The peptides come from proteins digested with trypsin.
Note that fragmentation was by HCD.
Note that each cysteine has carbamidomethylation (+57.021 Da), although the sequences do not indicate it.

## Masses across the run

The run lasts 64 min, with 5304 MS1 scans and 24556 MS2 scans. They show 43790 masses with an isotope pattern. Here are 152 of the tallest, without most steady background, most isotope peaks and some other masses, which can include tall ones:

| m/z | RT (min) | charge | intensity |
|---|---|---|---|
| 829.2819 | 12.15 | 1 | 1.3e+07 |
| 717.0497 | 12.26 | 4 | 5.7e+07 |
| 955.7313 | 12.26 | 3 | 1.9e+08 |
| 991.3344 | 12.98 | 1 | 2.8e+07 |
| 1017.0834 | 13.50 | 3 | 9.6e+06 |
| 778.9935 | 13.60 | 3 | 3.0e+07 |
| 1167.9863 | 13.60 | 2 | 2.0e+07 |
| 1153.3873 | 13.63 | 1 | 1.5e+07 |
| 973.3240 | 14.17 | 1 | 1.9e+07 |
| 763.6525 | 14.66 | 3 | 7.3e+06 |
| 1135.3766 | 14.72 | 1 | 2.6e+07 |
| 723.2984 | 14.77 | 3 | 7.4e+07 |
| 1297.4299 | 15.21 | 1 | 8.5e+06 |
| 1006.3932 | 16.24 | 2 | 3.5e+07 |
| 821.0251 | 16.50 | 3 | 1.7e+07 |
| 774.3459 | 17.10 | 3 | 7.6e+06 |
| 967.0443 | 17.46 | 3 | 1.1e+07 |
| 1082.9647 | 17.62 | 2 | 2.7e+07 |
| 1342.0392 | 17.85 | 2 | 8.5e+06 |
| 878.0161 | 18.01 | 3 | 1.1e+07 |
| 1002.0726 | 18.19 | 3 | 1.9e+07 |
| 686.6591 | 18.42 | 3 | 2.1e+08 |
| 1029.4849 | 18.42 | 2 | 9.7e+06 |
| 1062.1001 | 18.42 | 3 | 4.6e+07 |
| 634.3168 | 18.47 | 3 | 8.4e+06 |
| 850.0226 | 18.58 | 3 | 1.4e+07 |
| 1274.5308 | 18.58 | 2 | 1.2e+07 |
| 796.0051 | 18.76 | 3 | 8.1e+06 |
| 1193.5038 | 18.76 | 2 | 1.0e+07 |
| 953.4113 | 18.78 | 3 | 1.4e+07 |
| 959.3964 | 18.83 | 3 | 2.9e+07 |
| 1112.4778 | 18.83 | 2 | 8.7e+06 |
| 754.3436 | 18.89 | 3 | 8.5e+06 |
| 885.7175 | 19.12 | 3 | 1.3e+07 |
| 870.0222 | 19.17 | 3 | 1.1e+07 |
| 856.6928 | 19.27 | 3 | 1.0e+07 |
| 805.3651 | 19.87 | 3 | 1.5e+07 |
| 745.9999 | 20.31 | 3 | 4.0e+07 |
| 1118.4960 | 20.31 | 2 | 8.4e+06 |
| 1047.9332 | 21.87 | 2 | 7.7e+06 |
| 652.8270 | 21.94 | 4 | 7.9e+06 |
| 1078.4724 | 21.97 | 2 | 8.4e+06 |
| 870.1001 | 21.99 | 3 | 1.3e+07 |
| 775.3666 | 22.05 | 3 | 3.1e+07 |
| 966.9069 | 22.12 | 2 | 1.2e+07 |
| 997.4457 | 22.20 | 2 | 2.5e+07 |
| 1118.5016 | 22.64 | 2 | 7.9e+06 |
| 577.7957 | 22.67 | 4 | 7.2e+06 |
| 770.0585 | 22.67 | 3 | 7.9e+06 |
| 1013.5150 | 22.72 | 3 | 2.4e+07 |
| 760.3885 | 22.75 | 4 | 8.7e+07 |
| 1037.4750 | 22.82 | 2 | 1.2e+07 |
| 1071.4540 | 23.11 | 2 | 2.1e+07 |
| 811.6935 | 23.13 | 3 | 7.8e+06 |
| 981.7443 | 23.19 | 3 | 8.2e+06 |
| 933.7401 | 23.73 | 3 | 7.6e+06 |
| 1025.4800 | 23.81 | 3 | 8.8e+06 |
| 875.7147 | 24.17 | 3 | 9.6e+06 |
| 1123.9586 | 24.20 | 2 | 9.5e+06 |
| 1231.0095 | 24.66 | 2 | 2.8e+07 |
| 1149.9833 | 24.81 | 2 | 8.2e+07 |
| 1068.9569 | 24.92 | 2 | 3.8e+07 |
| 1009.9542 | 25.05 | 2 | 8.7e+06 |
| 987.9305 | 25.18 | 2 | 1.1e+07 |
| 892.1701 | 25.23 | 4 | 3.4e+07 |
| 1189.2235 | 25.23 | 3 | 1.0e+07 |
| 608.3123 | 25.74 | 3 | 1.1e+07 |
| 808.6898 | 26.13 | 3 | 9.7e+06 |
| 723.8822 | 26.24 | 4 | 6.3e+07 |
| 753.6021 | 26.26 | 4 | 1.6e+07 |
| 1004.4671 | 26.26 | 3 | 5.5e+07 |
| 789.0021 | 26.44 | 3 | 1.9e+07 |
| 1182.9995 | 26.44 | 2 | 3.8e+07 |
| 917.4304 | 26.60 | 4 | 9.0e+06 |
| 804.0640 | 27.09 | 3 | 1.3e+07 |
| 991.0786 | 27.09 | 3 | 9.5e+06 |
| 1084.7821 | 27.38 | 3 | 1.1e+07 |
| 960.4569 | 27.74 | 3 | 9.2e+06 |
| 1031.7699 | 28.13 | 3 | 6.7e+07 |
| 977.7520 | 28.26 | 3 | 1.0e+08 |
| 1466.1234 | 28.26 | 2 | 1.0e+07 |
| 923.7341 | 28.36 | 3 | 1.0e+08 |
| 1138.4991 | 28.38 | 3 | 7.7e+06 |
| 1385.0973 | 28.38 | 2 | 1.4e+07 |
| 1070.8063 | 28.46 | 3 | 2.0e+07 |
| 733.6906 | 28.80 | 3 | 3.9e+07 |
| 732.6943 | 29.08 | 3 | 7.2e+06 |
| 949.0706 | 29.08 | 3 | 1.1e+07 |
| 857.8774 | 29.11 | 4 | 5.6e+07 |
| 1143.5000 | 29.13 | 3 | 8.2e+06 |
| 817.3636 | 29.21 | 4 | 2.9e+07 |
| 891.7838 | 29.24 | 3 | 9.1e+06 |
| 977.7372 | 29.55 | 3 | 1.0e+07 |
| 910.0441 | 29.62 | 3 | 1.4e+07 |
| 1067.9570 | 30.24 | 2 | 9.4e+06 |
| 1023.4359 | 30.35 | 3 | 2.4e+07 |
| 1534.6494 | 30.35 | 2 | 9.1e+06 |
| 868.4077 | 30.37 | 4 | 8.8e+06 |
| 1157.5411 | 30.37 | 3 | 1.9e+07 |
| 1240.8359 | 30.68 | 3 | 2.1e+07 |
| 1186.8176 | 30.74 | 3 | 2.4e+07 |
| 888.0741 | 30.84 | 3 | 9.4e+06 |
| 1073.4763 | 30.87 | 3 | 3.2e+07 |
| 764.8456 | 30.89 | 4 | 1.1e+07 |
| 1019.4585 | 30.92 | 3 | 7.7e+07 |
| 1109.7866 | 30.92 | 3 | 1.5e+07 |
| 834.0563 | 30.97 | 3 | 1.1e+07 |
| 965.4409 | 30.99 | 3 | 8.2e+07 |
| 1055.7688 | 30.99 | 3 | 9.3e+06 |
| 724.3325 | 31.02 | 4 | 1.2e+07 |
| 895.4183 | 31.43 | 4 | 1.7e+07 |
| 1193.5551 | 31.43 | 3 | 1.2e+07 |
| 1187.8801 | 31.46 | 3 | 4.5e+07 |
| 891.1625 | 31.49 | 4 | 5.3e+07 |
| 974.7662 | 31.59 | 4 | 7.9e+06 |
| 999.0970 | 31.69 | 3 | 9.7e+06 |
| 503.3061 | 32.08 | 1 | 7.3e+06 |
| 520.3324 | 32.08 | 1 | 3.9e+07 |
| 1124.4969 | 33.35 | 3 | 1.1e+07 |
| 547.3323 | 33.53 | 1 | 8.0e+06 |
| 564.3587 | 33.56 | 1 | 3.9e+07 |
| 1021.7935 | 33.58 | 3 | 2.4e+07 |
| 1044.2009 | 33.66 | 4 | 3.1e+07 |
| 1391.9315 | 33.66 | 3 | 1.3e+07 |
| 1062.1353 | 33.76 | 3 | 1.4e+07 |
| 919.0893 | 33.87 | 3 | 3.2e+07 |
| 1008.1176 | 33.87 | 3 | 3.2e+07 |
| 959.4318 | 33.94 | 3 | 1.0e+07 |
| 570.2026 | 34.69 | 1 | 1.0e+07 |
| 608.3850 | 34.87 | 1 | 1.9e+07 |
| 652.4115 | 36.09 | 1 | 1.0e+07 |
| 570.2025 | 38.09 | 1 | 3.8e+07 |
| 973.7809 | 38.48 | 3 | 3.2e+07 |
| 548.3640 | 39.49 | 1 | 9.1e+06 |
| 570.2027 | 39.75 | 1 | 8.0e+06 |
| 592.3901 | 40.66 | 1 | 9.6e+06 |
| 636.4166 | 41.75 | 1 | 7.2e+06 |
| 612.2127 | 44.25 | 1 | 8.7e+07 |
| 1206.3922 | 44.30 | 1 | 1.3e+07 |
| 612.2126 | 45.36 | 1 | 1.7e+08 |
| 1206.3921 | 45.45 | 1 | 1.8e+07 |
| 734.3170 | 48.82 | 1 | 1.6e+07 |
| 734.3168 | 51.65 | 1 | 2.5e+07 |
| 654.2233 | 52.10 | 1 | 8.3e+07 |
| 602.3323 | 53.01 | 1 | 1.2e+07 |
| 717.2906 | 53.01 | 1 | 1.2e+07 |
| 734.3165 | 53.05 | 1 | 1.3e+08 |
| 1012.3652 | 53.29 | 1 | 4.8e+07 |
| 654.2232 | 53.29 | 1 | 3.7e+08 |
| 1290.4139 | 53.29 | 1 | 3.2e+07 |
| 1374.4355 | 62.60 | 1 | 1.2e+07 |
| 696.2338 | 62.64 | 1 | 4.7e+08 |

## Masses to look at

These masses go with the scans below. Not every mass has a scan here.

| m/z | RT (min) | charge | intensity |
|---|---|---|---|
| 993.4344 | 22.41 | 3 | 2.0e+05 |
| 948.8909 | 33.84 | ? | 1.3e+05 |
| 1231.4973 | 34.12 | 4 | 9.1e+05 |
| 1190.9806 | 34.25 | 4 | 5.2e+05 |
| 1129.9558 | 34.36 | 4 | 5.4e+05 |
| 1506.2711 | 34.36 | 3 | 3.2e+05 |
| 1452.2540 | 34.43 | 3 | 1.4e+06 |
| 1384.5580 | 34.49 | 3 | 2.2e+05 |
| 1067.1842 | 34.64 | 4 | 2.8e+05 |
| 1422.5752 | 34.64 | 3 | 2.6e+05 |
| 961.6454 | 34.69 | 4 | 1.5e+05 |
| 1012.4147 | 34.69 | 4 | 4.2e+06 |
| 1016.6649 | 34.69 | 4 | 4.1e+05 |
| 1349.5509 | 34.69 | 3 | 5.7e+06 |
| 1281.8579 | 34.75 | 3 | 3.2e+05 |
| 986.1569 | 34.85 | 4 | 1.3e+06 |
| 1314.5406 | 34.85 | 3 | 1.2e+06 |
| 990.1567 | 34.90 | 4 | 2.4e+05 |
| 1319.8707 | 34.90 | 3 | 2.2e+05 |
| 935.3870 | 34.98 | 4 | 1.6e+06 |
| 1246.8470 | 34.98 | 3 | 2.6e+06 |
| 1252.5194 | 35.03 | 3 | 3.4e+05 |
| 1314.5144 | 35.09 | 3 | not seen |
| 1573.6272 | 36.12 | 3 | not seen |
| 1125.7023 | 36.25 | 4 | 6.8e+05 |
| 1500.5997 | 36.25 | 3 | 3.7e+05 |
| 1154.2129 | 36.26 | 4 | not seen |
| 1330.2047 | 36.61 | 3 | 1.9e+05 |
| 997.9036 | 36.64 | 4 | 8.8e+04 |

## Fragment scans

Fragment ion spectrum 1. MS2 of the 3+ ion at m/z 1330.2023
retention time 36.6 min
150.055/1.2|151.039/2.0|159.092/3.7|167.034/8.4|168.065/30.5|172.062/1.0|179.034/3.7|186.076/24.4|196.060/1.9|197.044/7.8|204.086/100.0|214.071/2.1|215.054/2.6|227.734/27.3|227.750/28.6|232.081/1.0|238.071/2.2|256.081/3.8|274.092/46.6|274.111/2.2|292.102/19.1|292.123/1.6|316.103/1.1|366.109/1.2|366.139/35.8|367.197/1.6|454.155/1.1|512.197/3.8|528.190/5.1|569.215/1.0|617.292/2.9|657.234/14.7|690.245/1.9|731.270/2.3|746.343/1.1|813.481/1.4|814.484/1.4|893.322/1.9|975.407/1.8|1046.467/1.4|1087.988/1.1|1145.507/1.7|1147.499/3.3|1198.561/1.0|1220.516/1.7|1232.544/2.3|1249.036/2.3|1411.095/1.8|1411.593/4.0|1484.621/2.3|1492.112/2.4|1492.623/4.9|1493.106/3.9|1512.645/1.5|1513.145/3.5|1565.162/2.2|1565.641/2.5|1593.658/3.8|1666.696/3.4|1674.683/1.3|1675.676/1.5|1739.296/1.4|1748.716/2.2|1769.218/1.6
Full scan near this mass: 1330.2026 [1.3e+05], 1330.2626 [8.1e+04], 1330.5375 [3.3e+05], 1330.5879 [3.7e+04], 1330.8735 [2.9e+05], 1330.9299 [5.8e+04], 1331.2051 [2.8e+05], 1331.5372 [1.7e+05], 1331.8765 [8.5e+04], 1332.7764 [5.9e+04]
Peaks accounted for: 204.09 is HexNAc | 274.09 is NeuAc-H2O | 366.14 is HexHexNAc | 168.07 is HexNAc-2H2O | 186.08 is HexNAc-H2O | 292.10 is NeuAc | 657.23 is HexHexNAcNeuAc | 528.19 is Hex2HexNAc | 1492.62 is Y5++ 13C | 1411.59 is Y4++ 13C | 512.20 is HexHexNAcFuc | 159.09 is W immonium | 1147.50 is Y1++ | 617.29 is y5+ | 1492.11 is Y5++ | 1232.54 is y11+ | 1249.04 is Y2++ | 1411.10 is Y4++ | 975.41 is y8+ | 1220.52 is Y1+Fuc++ | 1145.51 is y10+ | 367.20 is y3+ | 746.34 is y6+
Peptide call: LDWLGN(+1897.68)CSGLNDESYGYK, probability 90%

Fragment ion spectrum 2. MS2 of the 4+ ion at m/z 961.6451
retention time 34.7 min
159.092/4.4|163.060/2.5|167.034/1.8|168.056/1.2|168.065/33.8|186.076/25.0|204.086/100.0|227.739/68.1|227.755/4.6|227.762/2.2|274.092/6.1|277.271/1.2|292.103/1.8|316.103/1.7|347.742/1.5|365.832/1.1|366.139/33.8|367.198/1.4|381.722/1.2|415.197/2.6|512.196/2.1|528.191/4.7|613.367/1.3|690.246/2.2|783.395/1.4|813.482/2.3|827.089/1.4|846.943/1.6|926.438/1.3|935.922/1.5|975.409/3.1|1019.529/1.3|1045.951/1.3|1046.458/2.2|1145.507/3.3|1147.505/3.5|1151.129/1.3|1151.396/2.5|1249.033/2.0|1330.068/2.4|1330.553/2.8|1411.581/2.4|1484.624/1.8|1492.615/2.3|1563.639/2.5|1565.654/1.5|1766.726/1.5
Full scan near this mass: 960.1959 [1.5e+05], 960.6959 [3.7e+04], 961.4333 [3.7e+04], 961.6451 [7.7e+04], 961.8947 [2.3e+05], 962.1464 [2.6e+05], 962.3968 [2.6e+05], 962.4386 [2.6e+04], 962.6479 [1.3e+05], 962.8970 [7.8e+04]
Peaks accounted for: 204.09 is HexNAc | 366.14 is HexHexNAc | 168.07 is HexNAc-2H2O | 186.08 is HexNAc-H2O | 528.19 is Hex2HexNAc | 159.09 is W immonium | 1147.51 is Y1++ | 1145.51 is y10+ | 975.41 is y8+ | 415.20 is b3+ | 1563.64 is y14+ | 1330.07 is Y3++ | 1046.46 is Y0++ 13C | 512.20 is HexHexNAcFuc | 1249.03 is Y2++ | 367.20 is y3+ | 1045.95 is Y0++
Peptide call: LDWLGNCSGLNDESYGYK plus an N-glycan near 1753 Da; its composition is open, probability 90%

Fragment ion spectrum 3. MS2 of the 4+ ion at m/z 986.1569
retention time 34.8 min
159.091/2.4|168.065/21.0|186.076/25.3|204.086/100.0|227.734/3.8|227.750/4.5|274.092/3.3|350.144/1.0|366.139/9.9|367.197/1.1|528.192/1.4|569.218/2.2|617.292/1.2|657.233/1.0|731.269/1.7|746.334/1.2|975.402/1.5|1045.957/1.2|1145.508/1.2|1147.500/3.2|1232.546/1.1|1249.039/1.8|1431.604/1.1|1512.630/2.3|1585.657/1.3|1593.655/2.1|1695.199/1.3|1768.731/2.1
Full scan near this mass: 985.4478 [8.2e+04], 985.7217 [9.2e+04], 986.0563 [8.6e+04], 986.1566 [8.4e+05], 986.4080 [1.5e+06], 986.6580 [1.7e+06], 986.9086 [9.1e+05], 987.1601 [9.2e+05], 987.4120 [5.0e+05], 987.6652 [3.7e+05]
Peaks accounted for: 204.09 is HexNAc | 186.08 is HexNAc-H2O | 168.07 is HexNAc-2H2O | 366.14 is HexHexNAc | 1147.50 is Y1++ | 159.09 is W immonium | 1249.04 is Y2++ | 975.40 is y8+ | 528.19 is Hex2HexNAc | 617.29 is y5+ | 1145.51 is y10+ | 1045.96 is Y0++ | 746.33 is y6+ | 1232.55 is y11+ | 367.20 is y3+
Peptide call: LDWLGNCSGLNDESYGYK, glycosylated (about 1851 Da of glycan, composition uncertain), probability 90%

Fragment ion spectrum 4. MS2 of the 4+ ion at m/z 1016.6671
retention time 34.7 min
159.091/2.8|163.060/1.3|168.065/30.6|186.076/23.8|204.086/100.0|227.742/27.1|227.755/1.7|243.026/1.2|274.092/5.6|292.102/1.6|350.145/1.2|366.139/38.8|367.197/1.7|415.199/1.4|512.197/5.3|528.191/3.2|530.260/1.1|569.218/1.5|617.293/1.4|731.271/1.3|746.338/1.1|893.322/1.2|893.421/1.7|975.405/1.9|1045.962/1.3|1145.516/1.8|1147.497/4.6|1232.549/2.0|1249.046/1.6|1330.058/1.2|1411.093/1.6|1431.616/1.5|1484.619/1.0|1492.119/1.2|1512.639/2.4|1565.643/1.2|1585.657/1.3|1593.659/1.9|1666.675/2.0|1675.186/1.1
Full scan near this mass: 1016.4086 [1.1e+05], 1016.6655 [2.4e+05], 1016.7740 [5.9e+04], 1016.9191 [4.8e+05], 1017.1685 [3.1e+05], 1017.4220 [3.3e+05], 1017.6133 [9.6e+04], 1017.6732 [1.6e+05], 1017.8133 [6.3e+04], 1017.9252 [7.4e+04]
Peaks accounted for: 204.09 is HexNAc | 366.14 is HexHexNAc | 168.07 is HexNAc-2H2O | 186.08 is HexNAc-H2O | 512.20 is HexHexNAcFuc | 1147.50 is Y1++ | 528.19 is Hex2HexNAc | 159.09 is W immonium | 1232.55 is y11+ | 975.41 is y8+ | 1145.52 is y10+ | 367.20 is y3+ | 1411.09 is Y4++ | 1249.05 is Y2++ | 415.20 is b3+ | 617.29 is y5+ | 1045.96 is Y0++ | 1330.06 is Y3++ | 1492.12 is Y5++ | 746.34 is y6+ | 530.26 is y4+
Peptide call: LDWLGNCSGLNDESYGYK, glycosylated (about 1972 Da of glycan, composition uncertain), taking the precursor as the M+1 isotope peak, probability 90%

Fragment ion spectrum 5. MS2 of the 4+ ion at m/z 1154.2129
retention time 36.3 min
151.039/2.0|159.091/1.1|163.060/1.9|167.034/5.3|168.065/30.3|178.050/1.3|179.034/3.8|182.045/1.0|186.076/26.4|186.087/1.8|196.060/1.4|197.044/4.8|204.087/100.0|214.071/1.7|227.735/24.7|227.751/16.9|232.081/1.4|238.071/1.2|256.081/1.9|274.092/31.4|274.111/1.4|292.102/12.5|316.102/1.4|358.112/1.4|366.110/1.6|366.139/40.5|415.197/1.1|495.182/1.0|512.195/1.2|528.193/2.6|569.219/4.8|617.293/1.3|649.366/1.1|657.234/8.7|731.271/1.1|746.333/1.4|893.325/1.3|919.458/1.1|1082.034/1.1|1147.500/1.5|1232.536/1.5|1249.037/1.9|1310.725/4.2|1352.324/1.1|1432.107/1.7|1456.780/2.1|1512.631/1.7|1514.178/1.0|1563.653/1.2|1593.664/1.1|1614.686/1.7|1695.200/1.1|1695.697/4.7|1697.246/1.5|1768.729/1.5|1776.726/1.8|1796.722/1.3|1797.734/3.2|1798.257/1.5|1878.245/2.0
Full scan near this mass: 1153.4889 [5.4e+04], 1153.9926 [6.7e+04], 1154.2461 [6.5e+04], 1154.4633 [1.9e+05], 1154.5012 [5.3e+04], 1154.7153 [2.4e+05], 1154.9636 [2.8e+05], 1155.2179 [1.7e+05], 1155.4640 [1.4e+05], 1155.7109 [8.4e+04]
Peaks accounted for: 204.09 is HexNAc | 366.14 is HexHexNAc | 274.09 is NeuAc-H2O | 168.07 is HexNAc-2H2O | 186.08 is HexNAc-H2O | 292.10 is NeuAc | 657.23 is HexHexNAcNeuAc | 528.19 is Hex2HexNAc | 1249.04 is Y2++ | 1147.50 is Y1++ | 1232.54 is y11+ | 746.33 is y6+ | 617.29 is y5+ | 1563.65 is y14+ | 415.20 is b3+ | 159.09 is W immonium
Peptide call: LDWLGNCSGLNDESYGYK carrying about 2523 Da of N-glycan of unsettled composition, probability 90%

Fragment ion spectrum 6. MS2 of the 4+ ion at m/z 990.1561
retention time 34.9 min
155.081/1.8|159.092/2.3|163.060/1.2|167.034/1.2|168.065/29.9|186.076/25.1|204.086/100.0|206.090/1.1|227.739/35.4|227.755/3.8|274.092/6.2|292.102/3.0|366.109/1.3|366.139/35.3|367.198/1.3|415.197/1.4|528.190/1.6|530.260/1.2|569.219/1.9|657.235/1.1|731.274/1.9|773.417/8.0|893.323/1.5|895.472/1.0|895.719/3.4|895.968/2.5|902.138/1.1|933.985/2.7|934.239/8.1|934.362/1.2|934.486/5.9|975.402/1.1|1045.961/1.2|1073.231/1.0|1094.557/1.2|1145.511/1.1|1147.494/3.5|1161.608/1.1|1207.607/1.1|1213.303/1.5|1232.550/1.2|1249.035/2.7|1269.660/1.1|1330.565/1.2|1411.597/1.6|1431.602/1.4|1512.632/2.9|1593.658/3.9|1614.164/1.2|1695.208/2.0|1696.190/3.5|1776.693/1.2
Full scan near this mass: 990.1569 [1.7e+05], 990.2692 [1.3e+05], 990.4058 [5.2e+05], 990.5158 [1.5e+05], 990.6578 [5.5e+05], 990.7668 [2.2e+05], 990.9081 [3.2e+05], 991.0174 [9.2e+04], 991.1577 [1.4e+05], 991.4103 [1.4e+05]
Peaks accounted for: 204.09 is HexNAc | 366.14 is HexHexNAc | 168.07 is HexNAc-2H2O | 186.08 is HexNAc-H2O | 1147.49 is Y1++ | 1249.04 is Y2++ | 159.09 is W immonium | 528.19 is Hex2HexNAc | 415.20 is b3+ | 367.20 is y3+ | 1232.55 is y11+ | 1045.96 is Y0++ | 530.26 is y4+ | 975.40 is y8+ | 1145.51 is y10+
Peptide call: LDWLGNCSGLNDESYGYK carrying about 1867 Da of N-glycan of unsettled composition, probability 90%

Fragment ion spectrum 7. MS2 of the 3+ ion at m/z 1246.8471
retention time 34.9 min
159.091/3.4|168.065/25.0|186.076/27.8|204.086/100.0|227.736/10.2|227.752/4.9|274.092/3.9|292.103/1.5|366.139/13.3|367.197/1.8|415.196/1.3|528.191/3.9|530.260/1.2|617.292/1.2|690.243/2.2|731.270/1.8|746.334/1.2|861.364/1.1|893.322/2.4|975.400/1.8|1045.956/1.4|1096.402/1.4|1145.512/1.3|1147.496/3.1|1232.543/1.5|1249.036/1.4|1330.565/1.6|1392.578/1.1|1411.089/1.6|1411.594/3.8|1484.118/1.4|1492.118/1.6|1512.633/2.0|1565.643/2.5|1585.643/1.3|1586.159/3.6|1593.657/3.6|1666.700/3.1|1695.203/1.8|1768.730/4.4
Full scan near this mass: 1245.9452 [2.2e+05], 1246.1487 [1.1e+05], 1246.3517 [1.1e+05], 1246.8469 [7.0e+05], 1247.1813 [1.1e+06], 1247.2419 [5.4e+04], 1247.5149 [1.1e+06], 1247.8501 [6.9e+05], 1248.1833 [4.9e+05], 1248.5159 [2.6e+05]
Peaks accounted for: 204.09 is HexNAc | 186.08 is HexNAc-H2O | 168.07 is HexNAc-2H2O | 366.14 is HexHexNAc | 528.19 is Hex2HexNAc | 1411.59 is Y4++ 13C | 159.09 is W immonium | 1147.50 is Y1++ | 367.20 is y3+ | 975.40 is y8+ | 1411.09 is Y4++ | 1492.12 is Y5++ | 1232.54 is y11+ | 1045.96 is Y0++ | 1249.04 is Y2++ | 415.20 is b3+ | 1145.51 is y10+ | 746.33 is y6+ | 617.29 is y5+ | 530.26 is y4+ | 861.36 is y7+ | 1392.58 is y12+
Peptide call: LDWLGNCSGLNDESYGYK plus an N-glycan near 1648 Da; its composition is open, probability 90%

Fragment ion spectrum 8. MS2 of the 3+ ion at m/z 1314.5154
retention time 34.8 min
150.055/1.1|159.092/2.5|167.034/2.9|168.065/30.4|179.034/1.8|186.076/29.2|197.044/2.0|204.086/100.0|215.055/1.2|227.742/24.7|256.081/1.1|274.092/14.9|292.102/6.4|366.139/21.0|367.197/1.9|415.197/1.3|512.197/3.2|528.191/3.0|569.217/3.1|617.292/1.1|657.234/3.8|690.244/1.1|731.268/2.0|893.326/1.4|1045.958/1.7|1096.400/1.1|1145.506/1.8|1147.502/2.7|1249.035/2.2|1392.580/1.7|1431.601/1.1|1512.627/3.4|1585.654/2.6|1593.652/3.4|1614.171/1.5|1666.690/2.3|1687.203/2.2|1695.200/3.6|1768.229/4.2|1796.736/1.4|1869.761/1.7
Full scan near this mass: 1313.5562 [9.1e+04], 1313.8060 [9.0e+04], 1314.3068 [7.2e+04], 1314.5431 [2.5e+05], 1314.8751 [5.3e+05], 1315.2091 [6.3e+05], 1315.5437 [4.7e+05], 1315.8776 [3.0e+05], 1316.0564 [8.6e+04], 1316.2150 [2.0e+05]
Peaks accounted for: 204.09 is HexNAc | 168.07 is HexNAc-2H2O | 186.08 is HexNAc-H2O | 366.14 is HexHexNAc | 512.20 is HexHexNAcFuc | 528.19 is Hex2HexNAc | 1147.50 is Y1++ | 159.09 is W immonium | 1249.04 is Y2++ | 367.20 is y3+ | 1145.51 is y10+ | 1045.96 is Y0++ | 1392.58 is y12+ | 415.20 is b3+ | 617.29 is y5+
Peptide call: LDWLGNCSGLNDESYGYK, glycosylated (about 1849 Da of glycan, composition uncertain), taking the precursor as the M+2 isotope peak, probability 90%

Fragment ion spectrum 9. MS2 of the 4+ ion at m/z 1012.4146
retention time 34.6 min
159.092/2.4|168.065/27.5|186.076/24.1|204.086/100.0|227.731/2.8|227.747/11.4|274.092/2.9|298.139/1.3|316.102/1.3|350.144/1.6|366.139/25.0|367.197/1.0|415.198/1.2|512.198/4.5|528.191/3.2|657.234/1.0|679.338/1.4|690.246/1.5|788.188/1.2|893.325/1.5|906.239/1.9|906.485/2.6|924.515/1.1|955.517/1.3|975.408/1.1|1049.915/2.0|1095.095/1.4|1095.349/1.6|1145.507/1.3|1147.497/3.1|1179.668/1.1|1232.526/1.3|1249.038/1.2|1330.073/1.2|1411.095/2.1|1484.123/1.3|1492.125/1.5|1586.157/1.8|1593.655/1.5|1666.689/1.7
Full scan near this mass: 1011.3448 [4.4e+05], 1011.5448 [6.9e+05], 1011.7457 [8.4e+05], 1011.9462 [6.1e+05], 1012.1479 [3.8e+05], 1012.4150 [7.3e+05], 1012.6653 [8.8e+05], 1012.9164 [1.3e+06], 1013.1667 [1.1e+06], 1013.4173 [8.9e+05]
Peaks accounted for: 204.09 is HexNAc | 168.07 is HexNAc-2H2O | 366.14 is HexHexNAc | 186.08 is HexNAc-H2O | 512.20 is HexHexNAcFuc | 528.19 is Hex2HexNAc | 1147.50 is Y1++ | 159.09 is W immonium | 1411.10 is Y4++ | 1492.13 is Y5++ | 1232.53 is y11+ | 1145.51 is y10+ | 1249.04 is Y2++ | 415.20 is b3+ | 1330.07 is Y3++ | 975.41 is y8+ | 367.20 is y3+
Peptide call: LDWLGNCSGLNDESYGYK plus an N-glycan near 1956 Da; its composition is open, probability 90%

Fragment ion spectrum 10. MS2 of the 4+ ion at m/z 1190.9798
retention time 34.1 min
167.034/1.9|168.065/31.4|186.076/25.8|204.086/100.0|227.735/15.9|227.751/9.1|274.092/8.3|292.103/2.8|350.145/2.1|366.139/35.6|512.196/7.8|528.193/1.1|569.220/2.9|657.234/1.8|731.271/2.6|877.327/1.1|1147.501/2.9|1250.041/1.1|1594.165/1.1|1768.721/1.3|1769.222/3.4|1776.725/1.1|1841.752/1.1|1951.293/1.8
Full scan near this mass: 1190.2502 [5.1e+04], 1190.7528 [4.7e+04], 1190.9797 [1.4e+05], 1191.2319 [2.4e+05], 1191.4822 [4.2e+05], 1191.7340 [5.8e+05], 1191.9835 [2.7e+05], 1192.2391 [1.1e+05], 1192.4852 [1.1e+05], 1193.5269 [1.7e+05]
Peaks accounted for: nothing assigned
Peptide call: unknown

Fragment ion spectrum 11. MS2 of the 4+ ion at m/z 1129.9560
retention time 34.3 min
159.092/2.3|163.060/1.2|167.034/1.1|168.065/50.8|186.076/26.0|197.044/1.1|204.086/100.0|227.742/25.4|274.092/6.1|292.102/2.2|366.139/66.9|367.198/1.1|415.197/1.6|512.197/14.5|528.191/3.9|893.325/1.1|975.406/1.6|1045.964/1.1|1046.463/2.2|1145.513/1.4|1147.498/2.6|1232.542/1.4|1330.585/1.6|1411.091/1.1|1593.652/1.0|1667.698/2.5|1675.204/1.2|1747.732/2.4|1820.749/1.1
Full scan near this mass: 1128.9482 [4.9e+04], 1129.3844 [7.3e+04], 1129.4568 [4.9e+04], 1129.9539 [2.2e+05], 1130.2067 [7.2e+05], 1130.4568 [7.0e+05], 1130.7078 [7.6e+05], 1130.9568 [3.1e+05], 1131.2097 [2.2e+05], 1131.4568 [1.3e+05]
Peaks accounted for: 204.09 is HexNAc | 366.14 is HexHexNAc | 168.07 is HexNAc-2H2O | 186.08 is HexNAc-H2O | 512.20 is HexHexNAcFuc | 274.09 is NeuAc-H2O | 528.19 is Hex2HexNAc | 1147.50 is Y1++ | 159.09 is W immonium | 1046.46 is Y0++ 13C | 292.10 is NeuAc | 975.41 is y8+ | 415.20 is b3+ | 1232.54 is y11+ | 1145.51 is y10+ | 1045.96 is Y0++ | 367.20 is y3+ | 1411.09 is Y4++
Peptide call: LDWLGN(+2424.87)CSGLNDESYGYK with an M+1 precursor, probability 90%

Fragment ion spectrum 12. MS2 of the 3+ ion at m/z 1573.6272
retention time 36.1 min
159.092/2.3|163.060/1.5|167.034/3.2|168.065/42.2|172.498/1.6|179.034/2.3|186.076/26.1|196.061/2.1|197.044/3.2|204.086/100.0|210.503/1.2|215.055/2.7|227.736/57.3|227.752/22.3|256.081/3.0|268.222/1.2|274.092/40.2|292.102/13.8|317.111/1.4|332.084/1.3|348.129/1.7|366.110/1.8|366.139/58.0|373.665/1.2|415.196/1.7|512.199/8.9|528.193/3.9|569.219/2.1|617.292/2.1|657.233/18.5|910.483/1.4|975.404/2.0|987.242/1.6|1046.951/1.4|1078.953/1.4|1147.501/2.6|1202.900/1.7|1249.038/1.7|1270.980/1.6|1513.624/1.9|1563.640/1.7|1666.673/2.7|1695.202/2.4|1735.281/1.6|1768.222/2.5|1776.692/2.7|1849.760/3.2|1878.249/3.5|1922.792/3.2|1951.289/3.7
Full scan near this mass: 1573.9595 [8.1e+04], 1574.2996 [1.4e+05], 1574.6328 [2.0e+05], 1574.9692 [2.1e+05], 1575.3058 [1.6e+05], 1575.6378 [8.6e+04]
Peaks accounted for: 204.09 is HexNAc | 366.14 is HexHexNAc | 168.07 is HexNAc-2H2O | 274.09 is NeuAc-H2O | 186.08 is HexNAc-H2O | 657.23 is HexHexNAcNeuAc | 292.10 is NeuAc | 512.20 is HexHexNAcFuc | 528.19 is Hex2HexNAc | 1147.50 is Y1++ | 159.09 is W immonium | 617.29 is y5+ | 975.40 is y8+ | 1249.04 is Y2++ | 1563.64 is y14+ | 415.20 is b3+ | 373.67 is y6++
Peptide call: LDWLGN(+2627.95)CSGLNDESYGYK, probability 90%

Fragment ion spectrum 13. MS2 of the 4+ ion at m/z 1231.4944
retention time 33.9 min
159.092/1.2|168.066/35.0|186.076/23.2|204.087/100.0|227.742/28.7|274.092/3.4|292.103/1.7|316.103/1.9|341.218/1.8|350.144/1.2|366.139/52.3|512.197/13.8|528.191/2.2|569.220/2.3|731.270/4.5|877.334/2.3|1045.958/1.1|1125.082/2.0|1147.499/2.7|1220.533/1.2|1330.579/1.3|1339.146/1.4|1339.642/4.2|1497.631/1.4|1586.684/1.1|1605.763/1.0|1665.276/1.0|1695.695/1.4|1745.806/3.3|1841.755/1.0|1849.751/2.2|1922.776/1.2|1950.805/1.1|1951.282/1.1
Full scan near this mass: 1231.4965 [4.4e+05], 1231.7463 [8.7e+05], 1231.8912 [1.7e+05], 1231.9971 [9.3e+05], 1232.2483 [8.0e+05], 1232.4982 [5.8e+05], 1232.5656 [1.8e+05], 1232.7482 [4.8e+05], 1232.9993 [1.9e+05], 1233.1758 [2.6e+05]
Peaks accounted for: nothing assigned
Peptide call: no peptide assigned

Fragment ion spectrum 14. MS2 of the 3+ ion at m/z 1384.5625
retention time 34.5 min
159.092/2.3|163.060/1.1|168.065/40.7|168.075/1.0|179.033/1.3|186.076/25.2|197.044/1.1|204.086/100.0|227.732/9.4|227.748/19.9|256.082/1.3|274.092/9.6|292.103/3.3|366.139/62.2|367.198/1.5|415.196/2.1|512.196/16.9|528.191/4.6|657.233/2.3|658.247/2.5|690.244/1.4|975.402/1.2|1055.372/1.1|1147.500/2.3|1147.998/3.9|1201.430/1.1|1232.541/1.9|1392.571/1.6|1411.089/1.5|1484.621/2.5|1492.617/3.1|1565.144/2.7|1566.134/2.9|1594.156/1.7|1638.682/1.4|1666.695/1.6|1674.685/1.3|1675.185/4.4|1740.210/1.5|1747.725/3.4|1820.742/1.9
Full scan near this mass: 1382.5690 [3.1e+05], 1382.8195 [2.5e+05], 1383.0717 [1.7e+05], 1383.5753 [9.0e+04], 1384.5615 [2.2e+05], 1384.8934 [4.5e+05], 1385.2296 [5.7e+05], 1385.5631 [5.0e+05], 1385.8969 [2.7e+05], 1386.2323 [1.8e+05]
Peaks accounted for: 204.09 is HexNAc | 366.14 is HexHexNAc | 168.07 is HexNAc-2H2O | 186.08 is HexNAc-H2O | 512.20 is HexHexNAcFuc | 274.09 is NeuAc-H2O | 528.19 is Hex2HexNAc | 1148.00 is Y1++ 13C | 292.10 is NeuAc | 657.23 is HexHexNAcNeuAc | 159.09 is W immonium | 1147.50 is Y1++ | 415.20 is b3+ | 1232.54 is y11+ | 1392.57 is y12+ | 367.20 is y3+ | 1411.09 is Y4++ | 975.40 is y8+
Peptide call: LDWLGN(+2059.73)CSGLNDESYGYK with an M+1 precursor, probability 90%

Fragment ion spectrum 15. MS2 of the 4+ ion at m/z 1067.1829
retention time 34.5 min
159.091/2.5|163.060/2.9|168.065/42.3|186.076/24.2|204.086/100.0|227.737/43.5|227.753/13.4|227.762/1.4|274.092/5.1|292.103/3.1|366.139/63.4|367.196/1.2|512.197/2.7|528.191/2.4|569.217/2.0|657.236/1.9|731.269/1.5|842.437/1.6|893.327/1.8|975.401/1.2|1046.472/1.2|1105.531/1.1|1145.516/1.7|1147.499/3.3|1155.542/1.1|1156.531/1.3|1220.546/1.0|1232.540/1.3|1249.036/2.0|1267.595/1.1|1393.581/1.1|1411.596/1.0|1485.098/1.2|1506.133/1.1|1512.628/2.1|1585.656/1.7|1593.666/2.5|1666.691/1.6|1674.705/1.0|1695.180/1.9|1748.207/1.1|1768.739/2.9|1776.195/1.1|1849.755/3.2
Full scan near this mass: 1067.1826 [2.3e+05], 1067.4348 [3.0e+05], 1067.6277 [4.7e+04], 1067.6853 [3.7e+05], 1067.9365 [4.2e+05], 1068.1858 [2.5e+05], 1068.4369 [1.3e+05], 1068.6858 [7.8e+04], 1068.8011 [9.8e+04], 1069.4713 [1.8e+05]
Peaks accounted for: 204.09 is HexNAc | 366.14 is HexHexNAc | 168.07 is HexNAc-2H2O | 186.08 is HexNAc-H2O | 1147.50 is Y1++ | 512.20 is HexHexNAcFuc | 159.09 is W immonium | 528.19 is Hex2HexNAc | 1249.04 is Y2++ | 1145.52 is y10+ | 1232.54 is y11+ | 975.40 is y8+ | 367.20 is y3+ | 1220.55 is Y1+Fuc++
Peptide call: LDWLGNCSGLNDESYGYK, glycosylated (about 2175 Da of glycan, composition uncertain), probability 90%

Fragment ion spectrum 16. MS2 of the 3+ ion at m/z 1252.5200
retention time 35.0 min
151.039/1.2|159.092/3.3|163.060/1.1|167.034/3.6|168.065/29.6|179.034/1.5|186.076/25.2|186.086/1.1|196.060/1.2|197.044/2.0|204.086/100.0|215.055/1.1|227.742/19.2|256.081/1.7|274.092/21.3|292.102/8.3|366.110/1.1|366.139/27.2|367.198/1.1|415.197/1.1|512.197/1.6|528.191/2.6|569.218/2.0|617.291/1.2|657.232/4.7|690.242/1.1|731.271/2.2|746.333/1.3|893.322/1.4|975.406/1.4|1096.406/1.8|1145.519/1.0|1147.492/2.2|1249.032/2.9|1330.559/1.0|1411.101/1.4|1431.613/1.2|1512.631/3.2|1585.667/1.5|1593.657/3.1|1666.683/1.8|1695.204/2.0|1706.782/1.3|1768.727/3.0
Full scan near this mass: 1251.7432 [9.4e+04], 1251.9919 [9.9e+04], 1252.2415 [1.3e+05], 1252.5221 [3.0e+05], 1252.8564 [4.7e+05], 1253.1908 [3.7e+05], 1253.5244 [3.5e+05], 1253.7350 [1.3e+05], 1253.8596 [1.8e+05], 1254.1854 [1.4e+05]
Peaks accounted for: 204.09 is HexNAc | 168.07 is HexNAc-2H2O | 366.14 is HexHexNAc | 186.08 is HexNAc-H2O | 159.09 is W immonium | 1249.03 is Y2++ | 528.19 is Hex2HexNAc | 1147.49 is Y1++ | 1411.10 is Y4++ | 975.41 is y8+ | 746.33 is y6+ | 617.29 is y5+ | 415.20 is b3+ | 367.20 is y3+ | 1145.52 is y10+
Peptide call: LDWLGNCSGLNDESYGYK carrying about 1664 Da of N-glycan of unsettled composition, taking the precursor as the M+1 isotope peak, probability 90%

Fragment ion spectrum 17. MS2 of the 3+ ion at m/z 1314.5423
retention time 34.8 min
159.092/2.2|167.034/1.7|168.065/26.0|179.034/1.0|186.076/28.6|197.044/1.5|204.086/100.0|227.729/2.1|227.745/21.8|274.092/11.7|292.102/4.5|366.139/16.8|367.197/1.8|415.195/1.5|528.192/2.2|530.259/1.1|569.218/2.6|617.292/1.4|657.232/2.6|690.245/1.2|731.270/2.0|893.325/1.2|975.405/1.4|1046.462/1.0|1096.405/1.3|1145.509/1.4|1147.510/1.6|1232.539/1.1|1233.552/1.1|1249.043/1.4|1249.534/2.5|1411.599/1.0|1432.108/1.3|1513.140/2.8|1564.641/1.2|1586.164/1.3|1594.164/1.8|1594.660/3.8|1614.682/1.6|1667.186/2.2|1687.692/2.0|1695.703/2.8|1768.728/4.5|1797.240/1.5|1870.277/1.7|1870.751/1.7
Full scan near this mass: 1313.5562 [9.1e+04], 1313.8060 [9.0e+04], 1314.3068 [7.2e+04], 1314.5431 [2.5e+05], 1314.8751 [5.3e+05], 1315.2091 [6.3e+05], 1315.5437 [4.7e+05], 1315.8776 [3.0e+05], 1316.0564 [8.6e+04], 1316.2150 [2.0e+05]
Peaks accounted for: nothing assigned
Peptide call: no reliable match

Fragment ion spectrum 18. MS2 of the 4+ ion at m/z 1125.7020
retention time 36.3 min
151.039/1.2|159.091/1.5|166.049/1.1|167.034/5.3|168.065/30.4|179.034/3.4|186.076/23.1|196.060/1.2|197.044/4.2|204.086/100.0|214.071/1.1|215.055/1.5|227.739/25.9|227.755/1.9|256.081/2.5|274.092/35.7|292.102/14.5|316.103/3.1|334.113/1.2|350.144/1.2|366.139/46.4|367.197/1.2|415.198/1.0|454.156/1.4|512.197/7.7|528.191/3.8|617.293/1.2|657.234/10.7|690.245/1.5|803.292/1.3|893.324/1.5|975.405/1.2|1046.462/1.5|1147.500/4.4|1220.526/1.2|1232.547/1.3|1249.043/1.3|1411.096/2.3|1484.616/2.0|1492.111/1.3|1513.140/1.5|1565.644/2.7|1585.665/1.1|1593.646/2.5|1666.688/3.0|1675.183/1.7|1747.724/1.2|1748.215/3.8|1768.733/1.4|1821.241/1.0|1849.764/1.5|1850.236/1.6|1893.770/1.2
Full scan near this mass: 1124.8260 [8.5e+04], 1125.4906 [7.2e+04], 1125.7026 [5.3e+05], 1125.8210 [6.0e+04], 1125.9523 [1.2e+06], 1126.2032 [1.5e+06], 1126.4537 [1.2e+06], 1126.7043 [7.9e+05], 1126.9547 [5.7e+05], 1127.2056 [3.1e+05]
Peaks accounted for: 204.09 is HexNAc | 366.14 is HexHexNAc | 274.09 is NeuAc-H2O | 168.07 is HexNAc-2H2O | 186.08 is HexNAc-H2O | 292.10 is NeuAc | 657.23 is HexHexNAcNeuAc | 512.20 is HexHexNAcFuc | 1147.50 is Y1++ | 528.19 is Hex2HexNAc | 1411.10 is Y4++ | 159.09 is W immonium | 1249.04 is Y2++ | 1232.55 is y11+ | 1492.11 is Y5++ | 975.41 is y8+ | 617.29 is y5+ | 367.20 is y3+ | 1220.53 is Y1+Fuc++ | 415.20 is b3+
Peptide call: LDWLGNCSGLNDESYGYK carrying about 2409 Da of N-glycan of unsettled composition, probability 90%

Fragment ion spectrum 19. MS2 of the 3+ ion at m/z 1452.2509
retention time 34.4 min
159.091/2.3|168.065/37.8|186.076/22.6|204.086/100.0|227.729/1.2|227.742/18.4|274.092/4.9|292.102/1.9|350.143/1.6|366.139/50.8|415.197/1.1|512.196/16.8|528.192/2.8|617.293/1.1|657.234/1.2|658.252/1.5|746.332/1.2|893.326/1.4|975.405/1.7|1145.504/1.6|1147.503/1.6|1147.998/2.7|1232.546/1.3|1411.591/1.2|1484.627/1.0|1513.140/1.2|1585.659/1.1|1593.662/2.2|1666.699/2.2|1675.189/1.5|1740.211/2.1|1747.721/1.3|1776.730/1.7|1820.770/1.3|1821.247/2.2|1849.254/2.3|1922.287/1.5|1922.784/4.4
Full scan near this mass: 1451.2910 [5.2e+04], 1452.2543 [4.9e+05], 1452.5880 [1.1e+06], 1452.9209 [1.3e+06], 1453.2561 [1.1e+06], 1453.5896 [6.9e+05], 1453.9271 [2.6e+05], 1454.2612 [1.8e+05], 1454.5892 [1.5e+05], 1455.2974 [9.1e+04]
Peaks accounted for: nothing assigned
Peptide call: no peptide assigned

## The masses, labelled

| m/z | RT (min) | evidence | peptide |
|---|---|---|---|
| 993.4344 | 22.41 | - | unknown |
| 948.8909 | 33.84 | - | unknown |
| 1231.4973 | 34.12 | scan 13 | unknown |
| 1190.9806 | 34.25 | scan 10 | unknown |
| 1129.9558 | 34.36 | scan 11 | LDWLGN(+2424.87)CSGLNDESYGYK with an M+1 precursor |
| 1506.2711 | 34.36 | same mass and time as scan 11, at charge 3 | LDWLGN(+2424.87)CSGLNDESYGYK with an M+1 precursor |
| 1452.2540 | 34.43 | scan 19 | unknown |
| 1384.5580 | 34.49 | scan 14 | LDWLGN(+2059.73)CSGLNDESYGYK with an M+1 precursor |
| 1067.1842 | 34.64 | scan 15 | LDWLGNCSGLNDESYGYK carrying about 2175 Da of N-glycan of unsettled composition |
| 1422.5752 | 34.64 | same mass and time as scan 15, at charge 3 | LDWLGNCSGLNDESYGYK, glycosylated (about 2175 Da of glycan, composition uncertain) |
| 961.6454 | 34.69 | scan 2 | LDWLGNCSGLNDESYGYK with an N-glycan of about 1753 Da, composition not settled |
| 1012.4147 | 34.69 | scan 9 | LDWLGNCSGLNDESYGYK carrying about 1956 Da of N-glycan of unsettled composition |
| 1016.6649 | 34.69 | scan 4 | LDWLGNCSGLNDESYGYK plus an N-glycan near 1972 Da; its composition is open, taking the precursor as the M+1 isotope peak |
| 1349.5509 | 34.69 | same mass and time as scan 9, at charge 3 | LDWLGNCSGLNDESYGYK with an N-glycan of about 1956 Da, composition not settled |
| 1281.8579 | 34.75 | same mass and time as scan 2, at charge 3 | LDWLGNCSGLNDESYGYK with an N-glycan of about 1753 Da, composition not settled |
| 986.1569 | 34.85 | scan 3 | LDWLGNCSGLNDESYGYK, glycosylated (about 1851 Da of glycan, composition uncertain) |
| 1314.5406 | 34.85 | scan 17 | unknown |
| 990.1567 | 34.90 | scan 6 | LDWLGNCSGLNDESYGYK, glycosylated (about 1867 Da of glycan, composition uncertain) |
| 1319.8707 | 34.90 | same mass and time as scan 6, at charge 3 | LDWLGNCSGLNDESYGYK, glycosylated (about 1867 Da of glycan, composition uncertain) |
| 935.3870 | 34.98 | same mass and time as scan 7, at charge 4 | LDWLGNCSGLNDESYGYK plus an N-glycan near 1648 Da; its composition is open |
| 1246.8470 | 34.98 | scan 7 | LDWLGNCSGLNDESYGYK, glycosylated (about 1648 Da of glycan, composition uncertain) |
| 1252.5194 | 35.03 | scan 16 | LDWLGNCSGLNDESYGYK, glycosylated (about 1664 Da of glycan, composition uncertain), taking the precursor as the M+1 isotope peak |
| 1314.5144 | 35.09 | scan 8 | LDWLGNCSGLNDESYGYK carrying about 1849 Da of N-glycan of unsettled composition, taking the precursor as the M+2 isotope peak |
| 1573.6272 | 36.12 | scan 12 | LDWLGN(+2627.95)CSGLNDESYGYK |
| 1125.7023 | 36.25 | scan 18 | LDWLGNCSGLNDESYGYK carrying about 2409 Da of N-glycan of unsettled composition |
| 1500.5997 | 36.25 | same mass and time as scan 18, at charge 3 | LDWLGNCSGLNDESYGYK, glycosylated (about 2409 Da of glycan, composition uncertain) |
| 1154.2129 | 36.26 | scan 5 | LDWLGNCSGLNDESYGYK, glycosylated (about 2523 Da of glycan, composition uncertain) |
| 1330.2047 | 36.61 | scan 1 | LDWLGN(+1897.68)CSGLNDESYGYK |
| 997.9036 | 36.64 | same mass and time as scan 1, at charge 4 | LDWLGN(+1897.68)CSGLNDESYGYK |